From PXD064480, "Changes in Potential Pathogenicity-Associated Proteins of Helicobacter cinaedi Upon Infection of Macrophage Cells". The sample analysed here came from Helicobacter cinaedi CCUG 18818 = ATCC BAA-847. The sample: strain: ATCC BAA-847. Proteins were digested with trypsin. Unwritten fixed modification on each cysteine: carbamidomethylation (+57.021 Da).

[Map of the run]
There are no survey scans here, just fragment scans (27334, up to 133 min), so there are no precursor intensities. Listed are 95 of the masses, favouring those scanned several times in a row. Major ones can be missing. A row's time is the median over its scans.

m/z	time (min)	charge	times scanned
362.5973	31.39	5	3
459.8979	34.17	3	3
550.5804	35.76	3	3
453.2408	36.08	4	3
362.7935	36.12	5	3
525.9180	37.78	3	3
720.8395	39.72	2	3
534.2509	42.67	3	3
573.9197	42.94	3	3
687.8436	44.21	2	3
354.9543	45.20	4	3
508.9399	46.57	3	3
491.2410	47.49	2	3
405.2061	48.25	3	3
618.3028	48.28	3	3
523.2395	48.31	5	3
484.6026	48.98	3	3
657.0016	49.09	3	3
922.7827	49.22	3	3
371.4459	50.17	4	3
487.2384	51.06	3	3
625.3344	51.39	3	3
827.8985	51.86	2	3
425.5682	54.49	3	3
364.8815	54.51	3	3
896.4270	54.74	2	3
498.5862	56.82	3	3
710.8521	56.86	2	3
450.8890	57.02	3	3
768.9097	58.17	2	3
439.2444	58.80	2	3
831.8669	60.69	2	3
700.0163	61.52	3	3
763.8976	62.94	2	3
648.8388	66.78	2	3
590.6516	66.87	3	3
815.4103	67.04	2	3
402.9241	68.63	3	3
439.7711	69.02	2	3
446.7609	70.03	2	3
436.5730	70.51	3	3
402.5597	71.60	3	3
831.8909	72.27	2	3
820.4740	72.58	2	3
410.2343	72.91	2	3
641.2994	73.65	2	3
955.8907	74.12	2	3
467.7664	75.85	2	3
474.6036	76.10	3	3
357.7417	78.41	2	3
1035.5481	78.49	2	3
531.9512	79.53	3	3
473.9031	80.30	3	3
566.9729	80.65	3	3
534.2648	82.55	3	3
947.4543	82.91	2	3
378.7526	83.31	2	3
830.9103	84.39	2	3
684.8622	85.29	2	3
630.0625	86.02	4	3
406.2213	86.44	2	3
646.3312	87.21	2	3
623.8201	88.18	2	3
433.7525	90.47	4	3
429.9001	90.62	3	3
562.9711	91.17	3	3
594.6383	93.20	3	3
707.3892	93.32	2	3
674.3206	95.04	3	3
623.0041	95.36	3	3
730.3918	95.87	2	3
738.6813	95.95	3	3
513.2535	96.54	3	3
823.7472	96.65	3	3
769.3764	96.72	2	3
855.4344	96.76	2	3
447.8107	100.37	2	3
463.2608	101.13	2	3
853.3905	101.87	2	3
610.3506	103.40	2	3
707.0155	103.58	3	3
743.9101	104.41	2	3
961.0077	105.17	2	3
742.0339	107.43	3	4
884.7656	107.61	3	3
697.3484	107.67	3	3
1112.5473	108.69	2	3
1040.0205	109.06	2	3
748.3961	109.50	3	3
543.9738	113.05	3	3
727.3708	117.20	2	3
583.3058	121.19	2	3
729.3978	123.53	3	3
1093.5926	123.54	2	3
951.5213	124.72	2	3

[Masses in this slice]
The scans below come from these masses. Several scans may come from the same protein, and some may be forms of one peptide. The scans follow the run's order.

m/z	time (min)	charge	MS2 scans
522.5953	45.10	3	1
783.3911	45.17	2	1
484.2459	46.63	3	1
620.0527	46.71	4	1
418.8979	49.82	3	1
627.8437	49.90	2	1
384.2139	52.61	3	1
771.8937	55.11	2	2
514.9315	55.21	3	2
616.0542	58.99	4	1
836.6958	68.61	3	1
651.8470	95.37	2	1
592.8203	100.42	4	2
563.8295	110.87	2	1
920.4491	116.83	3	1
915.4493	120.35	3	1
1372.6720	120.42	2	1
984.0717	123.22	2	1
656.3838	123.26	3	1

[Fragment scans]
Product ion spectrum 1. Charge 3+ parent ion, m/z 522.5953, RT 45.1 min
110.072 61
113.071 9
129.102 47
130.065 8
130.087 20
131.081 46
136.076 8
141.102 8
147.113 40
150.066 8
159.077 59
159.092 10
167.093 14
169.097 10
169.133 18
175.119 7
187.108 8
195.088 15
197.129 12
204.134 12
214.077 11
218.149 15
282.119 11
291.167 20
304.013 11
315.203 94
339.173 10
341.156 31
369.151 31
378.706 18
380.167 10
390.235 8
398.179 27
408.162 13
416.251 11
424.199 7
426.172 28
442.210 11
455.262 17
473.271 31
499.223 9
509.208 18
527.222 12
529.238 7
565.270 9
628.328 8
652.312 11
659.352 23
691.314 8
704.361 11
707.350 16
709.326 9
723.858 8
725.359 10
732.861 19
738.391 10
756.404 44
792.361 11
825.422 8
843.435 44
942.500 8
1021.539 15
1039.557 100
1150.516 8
Peak assignments: y1 147.113; y2 218.149; y3 315.203; y4 416.251; y5 473.271; y6 659.352; y7 756.404; y7++ 378.706; y8 843.435; y9 942.500; y10 1039.557; y14++ 704.361; y15++ 732.861; b2 159.077; b6 527.222; b12 1150.516; y1-H2O 129.102; y1-NH3 130.087; y5-H2O 455.262; y7-H2O 738.391; y8-H2O 825.422; y10-H2O 1021.539; y15-H2O++ 723.858; b6-H2O 509.208; b9-H2O 792.361; a2 131.081; a6 499.223; int. PA-CO 141.102; int. GH-CO 167.093; int. PA 169.097; int. PV-CO 169.133; int. VS 187.108; int. GH 195.088; int. PV 197.129; int. SGH 282.119; int. SSGH 369.151; int. PWGT 442.210; Imm-H 110.072; Imm-W 159.092
Best hit: TGSSGHPVSPWGTPAK - 0.99

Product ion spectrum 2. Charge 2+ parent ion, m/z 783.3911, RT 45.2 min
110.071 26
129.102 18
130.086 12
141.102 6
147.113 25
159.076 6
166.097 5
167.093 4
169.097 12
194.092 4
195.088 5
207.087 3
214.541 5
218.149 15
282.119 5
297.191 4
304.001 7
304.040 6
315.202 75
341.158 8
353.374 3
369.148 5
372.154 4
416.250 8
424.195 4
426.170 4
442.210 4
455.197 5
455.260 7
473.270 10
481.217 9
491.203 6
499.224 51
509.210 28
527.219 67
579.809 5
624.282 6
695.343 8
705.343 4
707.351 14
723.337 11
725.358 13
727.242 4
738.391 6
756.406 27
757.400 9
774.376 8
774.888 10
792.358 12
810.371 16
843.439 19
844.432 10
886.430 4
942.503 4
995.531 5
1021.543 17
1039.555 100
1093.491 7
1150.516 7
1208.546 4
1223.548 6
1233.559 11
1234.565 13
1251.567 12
The same neutral mass as scan 1, at another charge and at about the same time. Recurring here: that scan's y2, y3, y4, y5, y7, y8, y9 and y10.
Peak assignments: y1 147.113; y2 218.149; y3 315.202; y4 416.250; y5 473.270; y7 756.406; y8 843.439; y9 942.503; y10 1039.555; b2 159.076; b6 527.219; b7 624.282; b8 723.337; b9 810.371; b11 1093.491; b12 1150.516; b13 1251.567; y1-H2O 129.102; y1-NH3 130.086; y3-H2O 297.191; y5-H2O 455.260; y7-H2O 738.391; y10-H2O 1021.543; y11-H2O++ 579.809; y14-H2O++ 695.343; b5-H2O 372.154; b6-H2O 509.210; b9-H2O 792.358; b13-H2O 1233.559; a6 499.224; p-H2O++ 774.376; int. PA-CO 141.102; int. GH-CO 167.093; int. PA 169.097; int. GH 195.088; int. SGH 282.119; int. PWG 341.158; int. SSGH 369.148; int. PWGT 442.210; Imm-H 110.071; b13-H2O 13C 1234.565
Best hit: TGSSGHPVSPWGTPAK - 0.99

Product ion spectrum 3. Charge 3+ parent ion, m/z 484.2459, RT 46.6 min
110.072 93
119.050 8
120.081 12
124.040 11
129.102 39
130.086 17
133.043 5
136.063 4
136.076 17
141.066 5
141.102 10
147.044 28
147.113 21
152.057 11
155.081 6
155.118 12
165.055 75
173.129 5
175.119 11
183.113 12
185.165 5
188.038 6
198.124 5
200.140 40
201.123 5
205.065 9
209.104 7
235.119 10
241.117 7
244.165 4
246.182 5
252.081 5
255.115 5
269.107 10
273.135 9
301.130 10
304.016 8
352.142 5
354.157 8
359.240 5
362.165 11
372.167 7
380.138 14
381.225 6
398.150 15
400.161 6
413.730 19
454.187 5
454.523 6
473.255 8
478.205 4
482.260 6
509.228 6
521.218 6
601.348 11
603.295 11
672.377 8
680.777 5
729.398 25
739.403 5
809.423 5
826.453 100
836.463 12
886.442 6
Peak assignments: y1 175.119; y3 359.240; y6 601.348; y7 672.377; y8 729.398; y9 826.453; y9++ 413.730; y10++ 482.260; b12++ 603.295; y9-NH3 809.423; a2 200.140; int. EMH-H2O 380.138; int. EMH 398.150; Imm-H 110.072
Best hit: NIEMHPGAGGQLAR - 0.99

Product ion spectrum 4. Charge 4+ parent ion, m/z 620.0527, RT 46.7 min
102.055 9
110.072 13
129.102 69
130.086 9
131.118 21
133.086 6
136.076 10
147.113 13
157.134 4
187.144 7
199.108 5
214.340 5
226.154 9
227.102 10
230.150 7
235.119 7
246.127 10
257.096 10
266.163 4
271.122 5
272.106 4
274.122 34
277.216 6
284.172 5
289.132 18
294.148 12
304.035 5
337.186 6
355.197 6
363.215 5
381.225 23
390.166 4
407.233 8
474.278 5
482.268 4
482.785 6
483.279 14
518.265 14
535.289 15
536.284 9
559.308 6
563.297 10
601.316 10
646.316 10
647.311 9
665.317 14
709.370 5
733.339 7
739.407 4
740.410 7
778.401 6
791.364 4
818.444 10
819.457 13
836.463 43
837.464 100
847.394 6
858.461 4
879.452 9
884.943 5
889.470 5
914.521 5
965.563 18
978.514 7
Peak assignments: y1 147.113; y2 294.148; y3 407.233; y5 665.317; y6 778.401; y7 879.452; y8 978.514; b2 226.154; b3 355.197; b4 518.265; b5 646.316; b6 733.339; b7 847.394; y1-H2O 129.102; y1-NH3 130.086; y2-CH4SO 230.150; y5-CH4SO 601.316; y5-H2O 647.311; y8-CH4SO 914.521; b3-H2O 337.186; b13-NH3++ 791.364; int. PEY 390.166; Imm-E 102.055; Imm-H 110.072; Imm-Y 136.076
Best hit: KPEYQSNEEEHKVTIEEIM(+15.99)K - 0.99

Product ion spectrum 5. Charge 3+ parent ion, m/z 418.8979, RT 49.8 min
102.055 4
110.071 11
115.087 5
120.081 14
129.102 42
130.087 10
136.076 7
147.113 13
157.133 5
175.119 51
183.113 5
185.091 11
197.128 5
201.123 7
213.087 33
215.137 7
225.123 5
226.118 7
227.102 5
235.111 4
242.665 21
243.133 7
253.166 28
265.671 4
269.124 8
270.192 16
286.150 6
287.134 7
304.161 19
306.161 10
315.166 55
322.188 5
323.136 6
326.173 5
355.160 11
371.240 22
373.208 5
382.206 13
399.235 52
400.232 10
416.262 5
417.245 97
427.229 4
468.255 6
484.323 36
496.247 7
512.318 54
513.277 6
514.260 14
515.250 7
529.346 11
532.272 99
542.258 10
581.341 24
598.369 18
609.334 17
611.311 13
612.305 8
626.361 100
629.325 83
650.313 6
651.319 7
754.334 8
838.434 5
Peak assignments: y1 175.119; y2 304.161; y3 417.245; y4 532.272; y5 629.325; y5++ 315.166; b2 270.192; b3 399.235; b4 512.318; b5 626.361; b7 838.434; y2-H2O 286.150; y2-NH3 287.134; y4-H2O 514.260; y4-NH3 515.250; y5-H2O 611.311; y5-H2O++ 306.161; b2-NH3 253.166; b3-NH3 382.206; b5-NH3 609.334; a3 371.240; a4 484.323; a5 598.369; int. PD-CO 185.091; int. PD 213.087; int. EL-CO 215.137; int. EL-H2O 225.123; int. EL 243.133; int. PDL 326.173; int. RELN 513.277; Imm-E 102.055
Best hit: LRELNPDLER - 0.99

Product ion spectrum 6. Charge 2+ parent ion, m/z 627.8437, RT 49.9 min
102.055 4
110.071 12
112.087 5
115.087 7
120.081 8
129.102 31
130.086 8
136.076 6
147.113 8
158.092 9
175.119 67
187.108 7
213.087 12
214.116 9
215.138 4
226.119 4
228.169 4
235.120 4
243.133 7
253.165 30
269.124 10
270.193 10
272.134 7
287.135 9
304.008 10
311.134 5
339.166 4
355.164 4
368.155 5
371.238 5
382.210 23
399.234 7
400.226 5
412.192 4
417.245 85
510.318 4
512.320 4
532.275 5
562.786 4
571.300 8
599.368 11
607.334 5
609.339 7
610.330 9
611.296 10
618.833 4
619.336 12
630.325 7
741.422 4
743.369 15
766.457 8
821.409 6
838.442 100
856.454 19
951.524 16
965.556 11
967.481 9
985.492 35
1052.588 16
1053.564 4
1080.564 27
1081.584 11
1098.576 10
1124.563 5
The same neutral mass as scan 5, in a different charge state and at about the same time. The peaks in common include scan 5's b2, b3, b4, b7, y1, y3 and y4.
Peak assignments: y1 175.119; y3 417.245; y4 532.275; y6 743.369; y7 856.454; y8 985.492; y9++ 571.300; b2 270.193; b3 399.234; b4 512.320; b7 838.442; b8 951.524; b9 1080.564; y1-NH3 158.092; y2-NH3 287.135; y8-H2O 967.481; y9-NH3 1124.563; y9-NH3++ 562.786; b2-NH3 253.165; b3-NH3 382.210; b5-NH3 609.339; b7-NH3 821.409; a3 371.238; p-H2O++ 618.833; p-NH3++ 619.336; int. PD 213.087; int. EL-CO 215.138; int. EL 243.133; Imm-E 102.055; Imm-R-NH3 112.087
Best hit: LRELNPDLER - 0.99

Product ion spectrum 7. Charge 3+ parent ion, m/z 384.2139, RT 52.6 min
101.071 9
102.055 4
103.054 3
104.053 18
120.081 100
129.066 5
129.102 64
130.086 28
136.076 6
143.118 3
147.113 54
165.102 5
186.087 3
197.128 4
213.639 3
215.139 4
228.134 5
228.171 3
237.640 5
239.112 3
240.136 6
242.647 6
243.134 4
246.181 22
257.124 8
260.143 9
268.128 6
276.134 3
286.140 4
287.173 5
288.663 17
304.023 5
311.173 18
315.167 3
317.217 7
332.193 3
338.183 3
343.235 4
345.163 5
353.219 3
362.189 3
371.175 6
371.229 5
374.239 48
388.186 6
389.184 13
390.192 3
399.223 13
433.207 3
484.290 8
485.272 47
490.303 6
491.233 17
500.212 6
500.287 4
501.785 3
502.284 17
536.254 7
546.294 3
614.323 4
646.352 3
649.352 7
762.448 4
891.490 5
Peak assignments: y1 147.113; y2 246.181; y3 317.217; y4 374.239; y7 762.448; y8 891.490; b2 260.143; b3 389.184; y1-H2O 129.102; y1-NH3 130.086; y2-H2O 228.171; y5-NH3 485.272; y9-NH3++ 501.785; b3-H2O 371.175; int. GA 129.066; int. QG 186.087; int. EL-CO 215.139; int. GAV 228.134; int. EL 243.134; int. QGA 257.124; int. FQ 276.134; int. KEL-H2O 353.219; int. KEL 371.229; Imm-Q 101.071; Imm-E 102.055; Imm-M 104.053; Imm-F 120.081
Best hit: MKELFQGAVK - 0.99

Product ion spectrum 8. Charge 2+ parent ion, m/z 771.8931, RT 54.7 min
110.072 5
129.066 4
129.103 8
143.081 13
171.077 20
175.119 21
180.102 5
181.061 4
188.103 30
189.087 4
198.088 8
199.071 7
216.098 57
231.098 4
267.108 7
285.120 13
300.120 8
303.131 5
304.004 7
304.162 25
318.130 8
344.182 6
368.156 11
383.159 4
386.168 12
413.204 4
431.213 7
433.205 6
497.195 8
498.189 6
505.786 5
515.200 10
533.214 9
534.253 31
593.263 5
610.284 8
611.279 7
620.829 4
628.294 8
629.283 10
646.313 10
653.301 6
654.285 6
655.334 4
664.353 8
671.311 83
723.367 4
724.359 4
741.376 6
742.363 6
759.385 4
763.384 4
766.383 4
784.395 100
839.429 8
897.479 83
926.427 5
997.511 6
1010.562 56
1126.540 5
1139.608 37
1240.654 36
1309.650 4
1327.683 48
Peak assignments: y1 175.119; y2 304.162; y3 433.205; y4 534.253; y5 671.311; y6 784.395; y7 897.479; y8 1010.562; y8++ 505.786; y9 1139.608; y10 1240.654; y10++ 620.829; y11 1327.683; y11++ 664.353; b2 216.098; b3 303.131; b5 533.214; b6 646.313; b7 759.385; y5-H2O 653.301; y5-NH3 654.285; y6-H2O 766.383; y11-H2O++ 655.334; b2-H2O 198.088; b2-NH3 199.071; b3-H2O 285.120; b4-H2O 386.168; b6-H2O 628.294; b6-NH3 629.283; b7-H2O 741.376; b7-NH3 742.363; a2 188.103; p-NH3++ 763.384; int. TS-H2O 171.077; int. TS 189.087; int. TE 231.098; int. STE-H2O 300.120; int. STE 318.130; int. TEL 344.182; int. HTE 368.156; int. STEL 431.213; Imm-H 110.072
Best hit: NTSTELIIHTEER - 0.99

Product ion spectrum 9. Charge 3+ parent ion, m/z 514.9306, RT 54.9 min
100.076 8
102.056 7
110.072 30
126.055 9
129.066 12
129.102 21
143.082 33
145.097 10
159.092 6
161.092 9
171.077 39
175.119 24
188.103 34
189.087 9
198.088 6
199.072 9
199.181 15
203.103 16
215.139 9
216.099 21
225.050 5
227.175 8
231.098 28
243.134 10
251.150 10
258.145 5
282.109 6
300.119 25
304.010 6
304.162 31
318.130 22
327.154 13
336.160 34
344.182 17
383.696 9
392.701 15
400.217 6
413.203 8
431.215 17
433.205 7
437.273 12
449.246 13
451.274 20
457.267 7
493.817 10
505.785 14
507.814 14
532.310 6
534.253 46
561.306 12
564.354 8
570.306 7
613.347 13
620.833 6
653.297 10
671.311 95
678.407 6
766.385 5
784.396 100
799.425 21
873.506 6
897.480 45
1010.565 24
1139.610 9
The same neutral mass as scan 8, at another charge and at about the same time. Recurring here: scan 8's y4, y5, y6, y7, y8, y8++, y9 and y10++.
Peak assignments: y1 175.119; y2 304.162; y3 433.205; y4 534.253; y5 671.311; y5++ 336.160; y6 784.396; y6++ 392.701; y7 897.480; y7++ 449.246; y8 1010.565; y8++ 505.785; y9 1139.610; y9++ 570.306; y10++ 620.833; b2 216.099; y5-H2O 653.297; y5-H2O++ 327.154; y6-H2O 766.385; y6-H2O++ 383.696; y9-H2O++ 561.306; b2-H2O 198.088; b2-NH3 199.072; a2 188.103; int. TS-CO 161.092; int. TS-H2O 171.077; int. TS 189.087; int. LI-CO 199.181; int. TE-CO 203.103; int. EL-CO 215.139; int. LI 227.175; int. TE 231.098; int. EL 243.134; int. IH 251.150; int. STE-H2O 300.119; int. STE 318.130; int. TEL 344.182; int. STEL 431.215; int. TELI 457.267; Imm-E 102.056; Imm-H 110.072
Best hit: NTSTELIIHTEER - 0.99

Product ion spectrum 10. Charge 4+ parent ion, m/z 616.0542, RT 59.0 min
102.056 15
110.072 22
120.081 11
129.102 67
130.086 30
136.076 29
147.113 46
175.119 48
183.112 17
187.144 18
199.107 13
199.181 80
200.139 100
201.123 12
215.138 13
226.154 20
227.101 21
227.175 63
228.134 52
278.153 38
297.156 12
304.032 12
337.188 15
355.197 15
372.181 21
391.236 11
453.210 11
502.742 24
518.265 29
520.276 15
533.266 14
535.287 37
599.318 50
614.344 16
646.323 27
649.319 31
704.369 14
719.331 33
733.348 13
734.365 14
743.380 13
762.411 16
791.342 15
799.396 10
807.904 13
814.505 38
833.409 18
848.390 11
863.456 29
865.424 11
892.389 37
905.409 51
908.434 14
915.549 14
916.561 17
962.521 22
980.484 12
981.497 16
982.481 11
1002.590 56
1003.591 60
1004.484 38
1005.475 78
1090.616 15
Relative to scan 4, the neutral mass is about 15.99 Da lighter. The peaks in common include scan 4's b2, b3, b4, b5, b6 and y1. Moved by the same mass: scan 4's y2 to 278.153, y3 to 391.236, y5 to 649.319, y6 to 762.411, y7 to 863.456.
Peak assignments: y1 147.113; y2 278.153; y3 391.236; y4 520.276; y5 649.319; y6 762.411; y7 863.456; y8 962.521; y9 1090.616; y10++ 614.344; y12++ 743.380; y13++ 807.904; y15++ 908.434; b2 226.154; b3 355.197; b4 518.265; b5 646.323; b6 733.348; y1-H2O 129.102; y1-NH3 130.086; y12-H2O++ 734.365; y13-NH3++ 799.396; b3-H2O 337.188; Imm-E 102.056; Imm-H 110.072; Imm-Y 136.076
Best hit: KPEYQSNEEEHKVTIEEIMK - 0.99

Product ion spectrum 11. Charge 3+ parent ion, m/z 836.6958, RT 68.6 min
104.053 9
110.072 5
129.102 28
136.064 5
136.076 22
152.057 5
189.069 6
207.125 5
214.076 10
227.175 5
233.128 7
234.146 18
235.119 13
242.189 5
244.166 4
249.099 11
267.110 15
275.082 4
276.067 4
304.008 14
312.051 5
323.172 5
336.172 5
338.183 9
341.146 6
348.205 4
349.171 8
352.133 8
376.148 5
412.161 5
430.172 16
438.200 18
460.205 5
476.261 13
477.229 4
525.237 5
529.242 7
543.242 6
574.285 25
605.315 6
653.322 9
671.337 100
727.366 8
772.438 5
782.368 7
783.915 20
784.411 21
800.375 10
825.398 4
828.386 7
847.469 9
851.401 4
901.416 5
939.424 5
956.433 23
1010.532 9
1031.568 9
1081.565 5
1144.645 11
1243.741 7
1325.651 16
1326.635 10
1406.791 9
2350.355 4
Peak assignments: none
Best hit: unassigned

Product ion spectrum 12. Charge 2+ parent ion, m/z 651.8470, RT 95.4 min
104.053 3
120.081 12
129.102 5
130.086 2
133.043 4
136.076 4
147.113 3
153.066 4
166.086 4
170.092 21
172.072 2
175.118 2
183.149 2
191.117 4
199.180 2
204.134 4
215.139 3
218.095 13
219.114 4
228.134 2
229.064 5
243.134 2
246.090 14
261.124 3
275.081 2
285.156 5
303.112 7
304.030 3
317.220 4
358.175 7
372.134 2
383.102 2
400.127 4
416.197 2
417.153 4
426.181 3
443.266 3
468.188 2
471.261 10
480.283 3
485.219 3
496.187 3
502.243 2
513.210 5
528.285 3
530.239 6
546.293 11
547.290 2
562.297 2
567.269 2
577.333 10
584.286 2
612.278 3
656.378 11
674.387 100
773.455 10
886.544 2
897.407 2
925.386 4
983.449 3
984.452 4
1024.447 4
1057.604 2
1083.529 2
Peak assignments: y1 147.113; y2 204.134; y3 317.220; y4 480.283; y5 577.333; y6 674.387; y7 773.455; y8 886.544; y10 1057.604; b2 246.090; b3 303.112; b4 417.153; b5 530.239; y1-H2O 129.102; y1-NH3 130.086; b2-NH3 229.064; b4-NH3 400.127; b5-NH3 513.210; b6-NH3 612.278; a2 218.095; a5 502.243; int. GN 172.072; int. NL 228.134; int. PY 261.124; int. GNL 285.156; int. PPY 358.175; int. MGNL 416.197; int. PPYL 471.261; int. PPYLG 528.285; Imm-M 104.053; Imm-Y 136.076
Best hit: NMGNLVPPYLGK - 0.99

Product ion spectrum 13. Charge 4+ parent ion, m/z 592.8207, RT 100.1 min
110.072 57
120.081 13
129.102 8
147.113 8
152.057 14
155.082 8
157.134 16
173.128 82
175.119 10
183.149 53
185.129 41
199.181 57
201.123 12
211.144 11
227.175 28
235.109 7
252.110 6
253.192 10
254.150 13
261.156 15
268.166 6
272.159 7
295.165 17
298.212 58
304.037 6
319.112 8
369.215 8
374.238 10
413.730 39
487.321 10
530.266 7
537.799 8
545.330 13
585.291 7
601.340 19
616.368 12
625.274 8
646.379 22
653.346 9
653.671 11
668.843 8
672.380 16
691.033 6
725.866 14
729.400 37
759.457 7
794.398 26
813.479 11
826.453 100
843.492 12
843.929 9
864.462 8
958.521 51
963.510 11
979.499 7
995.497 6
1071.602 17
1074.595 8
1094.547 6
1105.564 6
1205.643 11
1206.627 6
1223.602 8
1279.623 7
Relative to scan 3, this peptide measures about 917.54 Da heavier. Shared peaks include scan 3's y1, y6, y7, y8, y9 and y9++.
Peak assignments: y1 175.119; y6 601.340; y7 672.380; y8 729.400; y9 826.453; y9++ 413.730; y10 963.510; y11 1094.547; y12 1223.602; y13++ 668.843; y14++ 725.866; y15++ 794.398; y16++ 843.929; y19++ 979.499; y20+++ 691.033; b2 201.123; a2 173.128; int. PG 155.082; int. LA-CO 157.134; int. IP-CO 183.149; int. LA 185.129; int. IP 211.144; int. HN 252.110; int. IGT-H2O 254.150; int. PIG 268.166; int. IGT 272.159; int. PIGT 369.215; Imm-H 110.072
Best hit: SIPIGTIVHNIEMHPGAGGQLAR - 0.99

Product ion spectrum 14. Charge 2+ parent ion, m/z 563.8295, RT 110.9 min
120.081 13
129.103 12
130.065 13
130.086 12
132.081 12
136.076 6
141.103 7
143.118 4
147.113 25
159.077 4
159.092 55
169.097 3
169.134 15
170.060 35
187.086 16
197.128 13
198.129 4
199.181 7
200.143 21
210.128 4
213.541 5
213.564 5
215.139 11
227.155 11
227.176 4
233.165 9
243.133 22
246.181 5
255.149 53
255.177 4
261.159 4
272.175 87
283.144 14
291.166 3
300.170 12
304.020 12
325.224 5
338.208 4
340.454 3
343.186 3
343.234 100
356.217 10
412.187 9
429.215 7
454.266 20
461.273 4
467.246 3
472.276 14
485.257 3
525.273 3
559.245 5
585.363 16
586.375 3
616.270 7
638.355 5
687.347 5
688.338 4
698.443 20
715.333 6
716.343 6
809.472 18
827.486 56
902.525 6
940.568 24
Peak assignments: y1 147.113; y2 246.181; y3 343.234; y4 472.276; y5 585.363; y6 698.443; y7 827.486; y8 940.568; b2 300.170; b3 429.215; y1-H2O 129.103; y1-NH3 130.086; y3-H2O 325.224; y4-H2O 454.266; y7-H2O 809.472; a2 272.175; int. PV-CO 169.134; int. PV 197.128; int. LL-CO 199.181; int. IE-CO 215.139; int. LL 227.176; int. IE 243.133; int. IEL-H2O 338.208; int. IEL 356.217; int. ELLE 485.257; Imm-W 159.092
Best hit: WIELLEPVK - 0.99

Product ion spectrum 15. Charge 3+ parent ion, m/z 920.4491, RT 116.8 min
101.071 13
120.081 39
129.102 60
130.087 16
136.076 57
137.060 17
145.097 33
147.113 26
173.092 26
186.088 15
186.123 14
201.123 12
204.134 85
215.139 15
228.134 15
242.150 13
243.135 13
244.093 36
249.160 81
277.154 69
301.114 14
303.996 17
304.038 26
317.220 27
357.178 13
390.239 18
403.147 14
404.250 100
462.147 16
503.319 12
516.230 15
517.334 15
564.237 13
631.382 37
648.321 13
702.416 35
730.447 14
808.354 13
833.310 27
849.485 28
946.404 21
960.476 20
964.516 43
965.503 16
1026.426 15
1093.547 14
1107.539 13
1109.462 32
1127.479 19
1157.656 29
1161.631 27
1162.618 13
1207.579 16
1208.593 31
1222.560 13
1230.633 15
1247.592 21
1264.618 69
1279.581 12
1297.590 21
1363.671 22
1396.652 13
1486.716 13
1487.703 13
Peak assignments: y1 147.113; y2 204.134; y3 317.220; y4 404.250; y5 517.334; y6 631.382; y7 702.416; y8 849.485; y9 964.516; y10 1093.547; y12 1264.618; y13 1363.671; b2 277.154; b3 390.239; b5 648.321; b6 808.354; b8 1026.426; b9 1127.479; b11 1297.590; b12 1396.652; y1-H2O 129.102; y1-NH3 130.087; y2-H2O 186.123; y12-NH3 1247.592; b9-H2O 1109.462; b10-H2O 1222.560; b11-H2O 1279.581; a2 249.160; int. AT-CO 145.097; int. AT 173.092; int. AN 186.088; int. IS 201.123; int. TI 215.139; int. NI 228.134; int. LE 243.135; int. NE 244.093; int. GNE 301.114; Imm-F 120.081; Imm-Y 136.076
Best hit: YILEECM(+15.99)ATIGVVGNEDFANISIGK - 0.99

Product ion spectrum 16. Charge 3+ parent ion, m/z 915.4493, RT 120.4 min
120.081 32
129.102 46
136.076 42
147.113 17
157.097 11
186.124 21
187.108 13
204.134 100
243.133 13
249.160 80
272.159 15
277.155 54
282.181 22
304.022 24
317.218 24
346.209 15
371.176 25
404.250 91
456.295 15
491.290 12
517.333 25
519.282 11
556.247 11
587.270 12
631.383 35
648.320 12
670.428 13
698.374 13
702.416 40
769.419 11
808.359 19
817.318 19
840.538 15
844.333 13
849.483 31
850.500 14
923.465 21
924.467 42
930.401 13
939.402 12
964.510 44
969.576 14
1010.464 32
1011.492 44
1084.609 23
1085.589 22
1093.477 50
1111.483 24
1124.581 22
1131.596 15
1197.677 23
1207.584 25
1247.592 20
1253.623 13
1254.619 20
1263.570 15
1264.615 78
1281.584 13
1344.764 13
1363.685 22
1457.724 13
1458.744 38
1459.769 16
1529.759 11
Peak assignments: y1 147.113; y2 204.134; y3 317.218; y4 404.250; y5 517.333; y6 631.383; y7 702.416; y8 849.483; y9 964.510; y11 1207.584; y12 1264.615; y13 1363.685; b2 277.155; b4 519.282; b5 648.320; b6 808.359; b7 939.402; b9 1111.483; b11 1281.584; y1-H2O 129.102; y2-H2O 186.124; y2-NH3 187.108; y12-NH3 1247.592; b9-H2O 1093.477; b11-H2O 1263.570; a2 249.160; a4 491.290; int. GV 157.097; int. LE 243.133; int. TIG 272.159; Imm-F 120.081; Imm-Y 136.076
Best hit: YILEECMATIGVVGNEDFANISIGK isolated at M+1 - 0.99

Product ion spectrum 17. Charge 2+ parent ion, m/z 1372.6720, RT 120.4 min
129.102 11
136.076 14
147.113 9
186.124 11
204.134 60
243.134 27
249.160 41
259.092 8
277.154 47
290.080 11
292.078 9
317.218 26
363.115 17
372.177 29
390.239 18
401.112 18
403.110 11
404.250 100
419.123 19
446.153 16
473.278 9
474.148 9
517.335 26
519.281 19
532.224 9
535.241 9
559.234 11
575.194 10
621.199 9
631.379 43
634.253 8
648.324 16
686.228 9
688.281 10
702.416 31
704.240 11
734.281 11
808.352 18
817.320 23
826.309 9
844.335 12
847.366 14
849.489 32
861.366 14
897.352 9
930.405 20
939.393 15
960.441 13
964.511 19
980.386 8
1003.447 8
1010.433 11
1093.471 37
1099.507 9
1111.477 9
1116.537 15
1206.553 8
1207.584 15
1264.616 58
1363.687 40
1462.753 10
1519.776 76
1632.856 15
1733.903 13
Peak assignments: y1 147.113; y2 204.134; y3 317.218; y4 404.250; y5 517.335; y6 631.379; y7 702.416; y8 849.489; y9 964.511; y12 1264.616; y13 1363.687; y14 1462.753; y15 1519.776; y16 1632.856; y17 1733.903; b2 277.154; b3 390.239; b4 519.281; b5 648.324; b6 808.352; b7 939.393; b8 1010.433; b9 1111.477; y1-H2O 129.102; y2-H2O 186.124; b9-H2O 1093.471; b10-H2O 1206.553; a2 249.160; int. LE 243.134; int. EE 259.092; int. EC 290.080; int. CM 292.078; int. CMA 363.115; int. LEE 372.177; int. EEC-H2O 401.112; int. EEC 419.123; Imm-Y 136.076
Best hit: YILEECMATIGVVGNEDFANISIGK isolated at M+1 - 0.99

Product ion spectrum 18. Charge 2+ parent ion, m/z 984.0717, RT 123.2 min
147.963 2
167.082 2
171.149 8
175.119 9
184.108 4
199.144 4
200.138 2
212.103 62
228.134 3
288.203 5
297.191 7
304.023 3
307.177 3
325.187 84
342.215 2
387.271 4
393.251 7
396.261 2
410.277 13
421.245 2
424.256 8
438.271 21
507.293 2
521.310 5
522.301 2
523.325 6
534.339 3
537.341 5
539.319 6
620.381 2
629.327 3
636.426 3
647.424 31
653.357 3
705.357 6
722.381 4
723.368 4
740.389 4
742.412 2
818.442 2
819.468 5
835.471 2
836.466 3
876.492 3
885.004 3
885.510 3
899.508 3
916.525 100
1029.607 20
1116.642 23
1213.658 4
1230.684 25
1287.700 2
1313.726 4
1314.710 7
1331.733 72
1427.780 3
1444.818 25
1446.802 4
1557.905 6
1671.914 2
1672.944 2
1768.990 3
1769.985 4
Peak assignments: y1 175.119; y2 288.203; y3 387.271; y4 534.339; y5 647.424; y7 819.468; y8 916.525; y9 1029.607; y10 1116.642; y11 1230.684; y12 1331.733; y13 1444.818; y14 1557.905; y16 1768.990; y16++ 885.004; b2 199.144; b5 523.325; y11-NH3 1213.658; y12-H2O 1313.726; y12-NH3 1314.710; y13-NH3 1427.780; y16-NH3++ 876.492; a2 171.149; int. PN-CO 184.108; int. NL-CO 200.138; int. PN 212.103; int. NL 228.134; int. PNL 325.187; int. VPNL 424.256; int. PNLI 438.271; int. PNLIT 539.319; int. PGDLFV 629.327; int. PNLITN 653.357; y16++ 13C 885.510; y16 13C 1769.985
Best hit: VVPNLITNSLPGDLFVIR - 0.99

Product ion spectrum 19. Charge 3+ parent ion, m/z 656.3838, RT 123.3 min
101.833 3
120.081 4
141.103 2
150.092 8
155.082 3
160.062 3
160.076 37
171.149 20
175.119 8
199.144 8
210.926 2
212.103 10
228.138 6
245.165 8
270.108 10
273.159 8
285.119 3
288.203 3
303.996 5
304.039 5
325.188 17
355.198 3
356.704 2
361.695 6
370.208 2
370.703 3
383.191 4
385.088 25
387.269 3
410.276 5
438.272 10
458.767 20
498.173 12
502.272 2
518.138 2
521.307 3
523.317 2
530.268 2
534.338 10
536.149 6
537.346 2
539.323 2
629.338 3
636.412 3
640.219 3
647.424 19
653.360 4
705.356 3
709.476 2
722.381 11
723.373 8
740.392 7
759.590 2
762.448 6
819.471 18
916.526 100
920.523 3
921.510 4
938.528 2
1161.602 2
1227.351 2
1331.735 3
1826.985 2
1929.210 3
The same neutral mass as scan 18, at another charge and at about the same time. Shared peaks include scan 18's y1, y2, y3, y4, y5, y7, y8 and y12.
Peak assignments: y1 175.119; y2 288.203; y3 387.269; y4 534.338; y5 647.424; y6 762.448; y7 819.471; y8 916.526; y8++ 458.767; y12 1331.735; b2 199.144; b5 523.317; b6 636.412; b9 938.528; b9-H2O 920.523; b9-NH3 921.510; a2 171.149; int. PG 155.082; int. PN 212.103; int. PGD 270.108; int. PNL 325.188; int. SLPG 355.198; int. LPGD 383.191; int. PNLI 438.272; int. PNLITN 653.360; Imm-F 120.081
Best hit: VVPNLITNSLPGDLFVIR - 0.99

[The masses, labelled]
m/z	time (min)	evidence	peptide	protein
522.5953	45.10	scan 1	TGSSGHPVSPWGTPAK	rplB
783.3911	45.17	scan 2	TGSSGHPVSPWGTPAK	rplB
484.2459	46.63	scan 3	NIEMHPGAGGQLAR	rplB
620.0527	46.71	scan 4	KPEYQSNEEEHKVTIEEIM(+15.99)K	Periplasmic protein (A0ABN0BEA7)
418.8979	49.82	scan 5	LRELNPDLER	Periplasmic protein (A0ABN0BEA7)
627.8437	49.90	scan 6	LRELNPDLER	Periplasmic protein (A0ABN0BEA7)
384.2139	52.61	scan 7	MKELFQGAVK	icfA
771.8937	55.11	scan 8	NTSTELIIHTEER	Periplasmic protein (A0ABN0BEA7)
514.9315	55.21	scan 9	NTSTELIIHTEER	Periplasmic protein (A0ABN0BEA7)
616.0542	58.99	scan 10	KPEYQSNEEEHKVTIEEIMK	Periplasmic protein (A0ABN0BEA7)
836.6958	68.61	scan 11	unknown	-
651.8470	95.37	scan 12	NMGNLVPPYLGK	icfA
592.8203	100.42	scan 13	SIPIGTIVHNIEMHPGAGGQLAR	rplB
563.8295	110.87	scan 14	WIELLEPVK	icfA
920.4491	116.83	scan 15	YILEECM(+15.99)ATIGVVGNEDFANISIGK	rplB
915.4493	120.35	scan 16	YILEECMATIGVVGNEDFANISIGK isolated at M+1	rplB
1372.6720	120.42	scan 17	YILEECMATIGVVGNEDFANISIGK isolated at M+1	rplB
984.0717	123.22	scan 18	VVPNLITNSLPGDLFVIR	icfA
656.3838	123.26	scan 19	VVPNLITNSLPGDLFVIR	icfA

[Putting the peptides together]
- Scans 1, 2, 3, 13, 15, 16 and 17: 4 peptides of Large ribosomal subunit protein uL2 (rplB, A0AAI8MLP8). These scans cover residues 135-157, 184-208 and 240-255 of its 275 residues.
- Scans 4, 5, 6, 8, 9 and 10: 3 peptides of Periplasmic protein (HCCG_01682, A0ABN0BEA7). These scans cover residues 49-68 and 113-135 of its 150 residues.
- Scans 7, 12, 14, 18 and 19: 4 peptides of Carbonic anhydrase (icfA, A0AAI8QGW3). These scans cover residues 1-10, 44-73 and 130-138 of its 218 residues.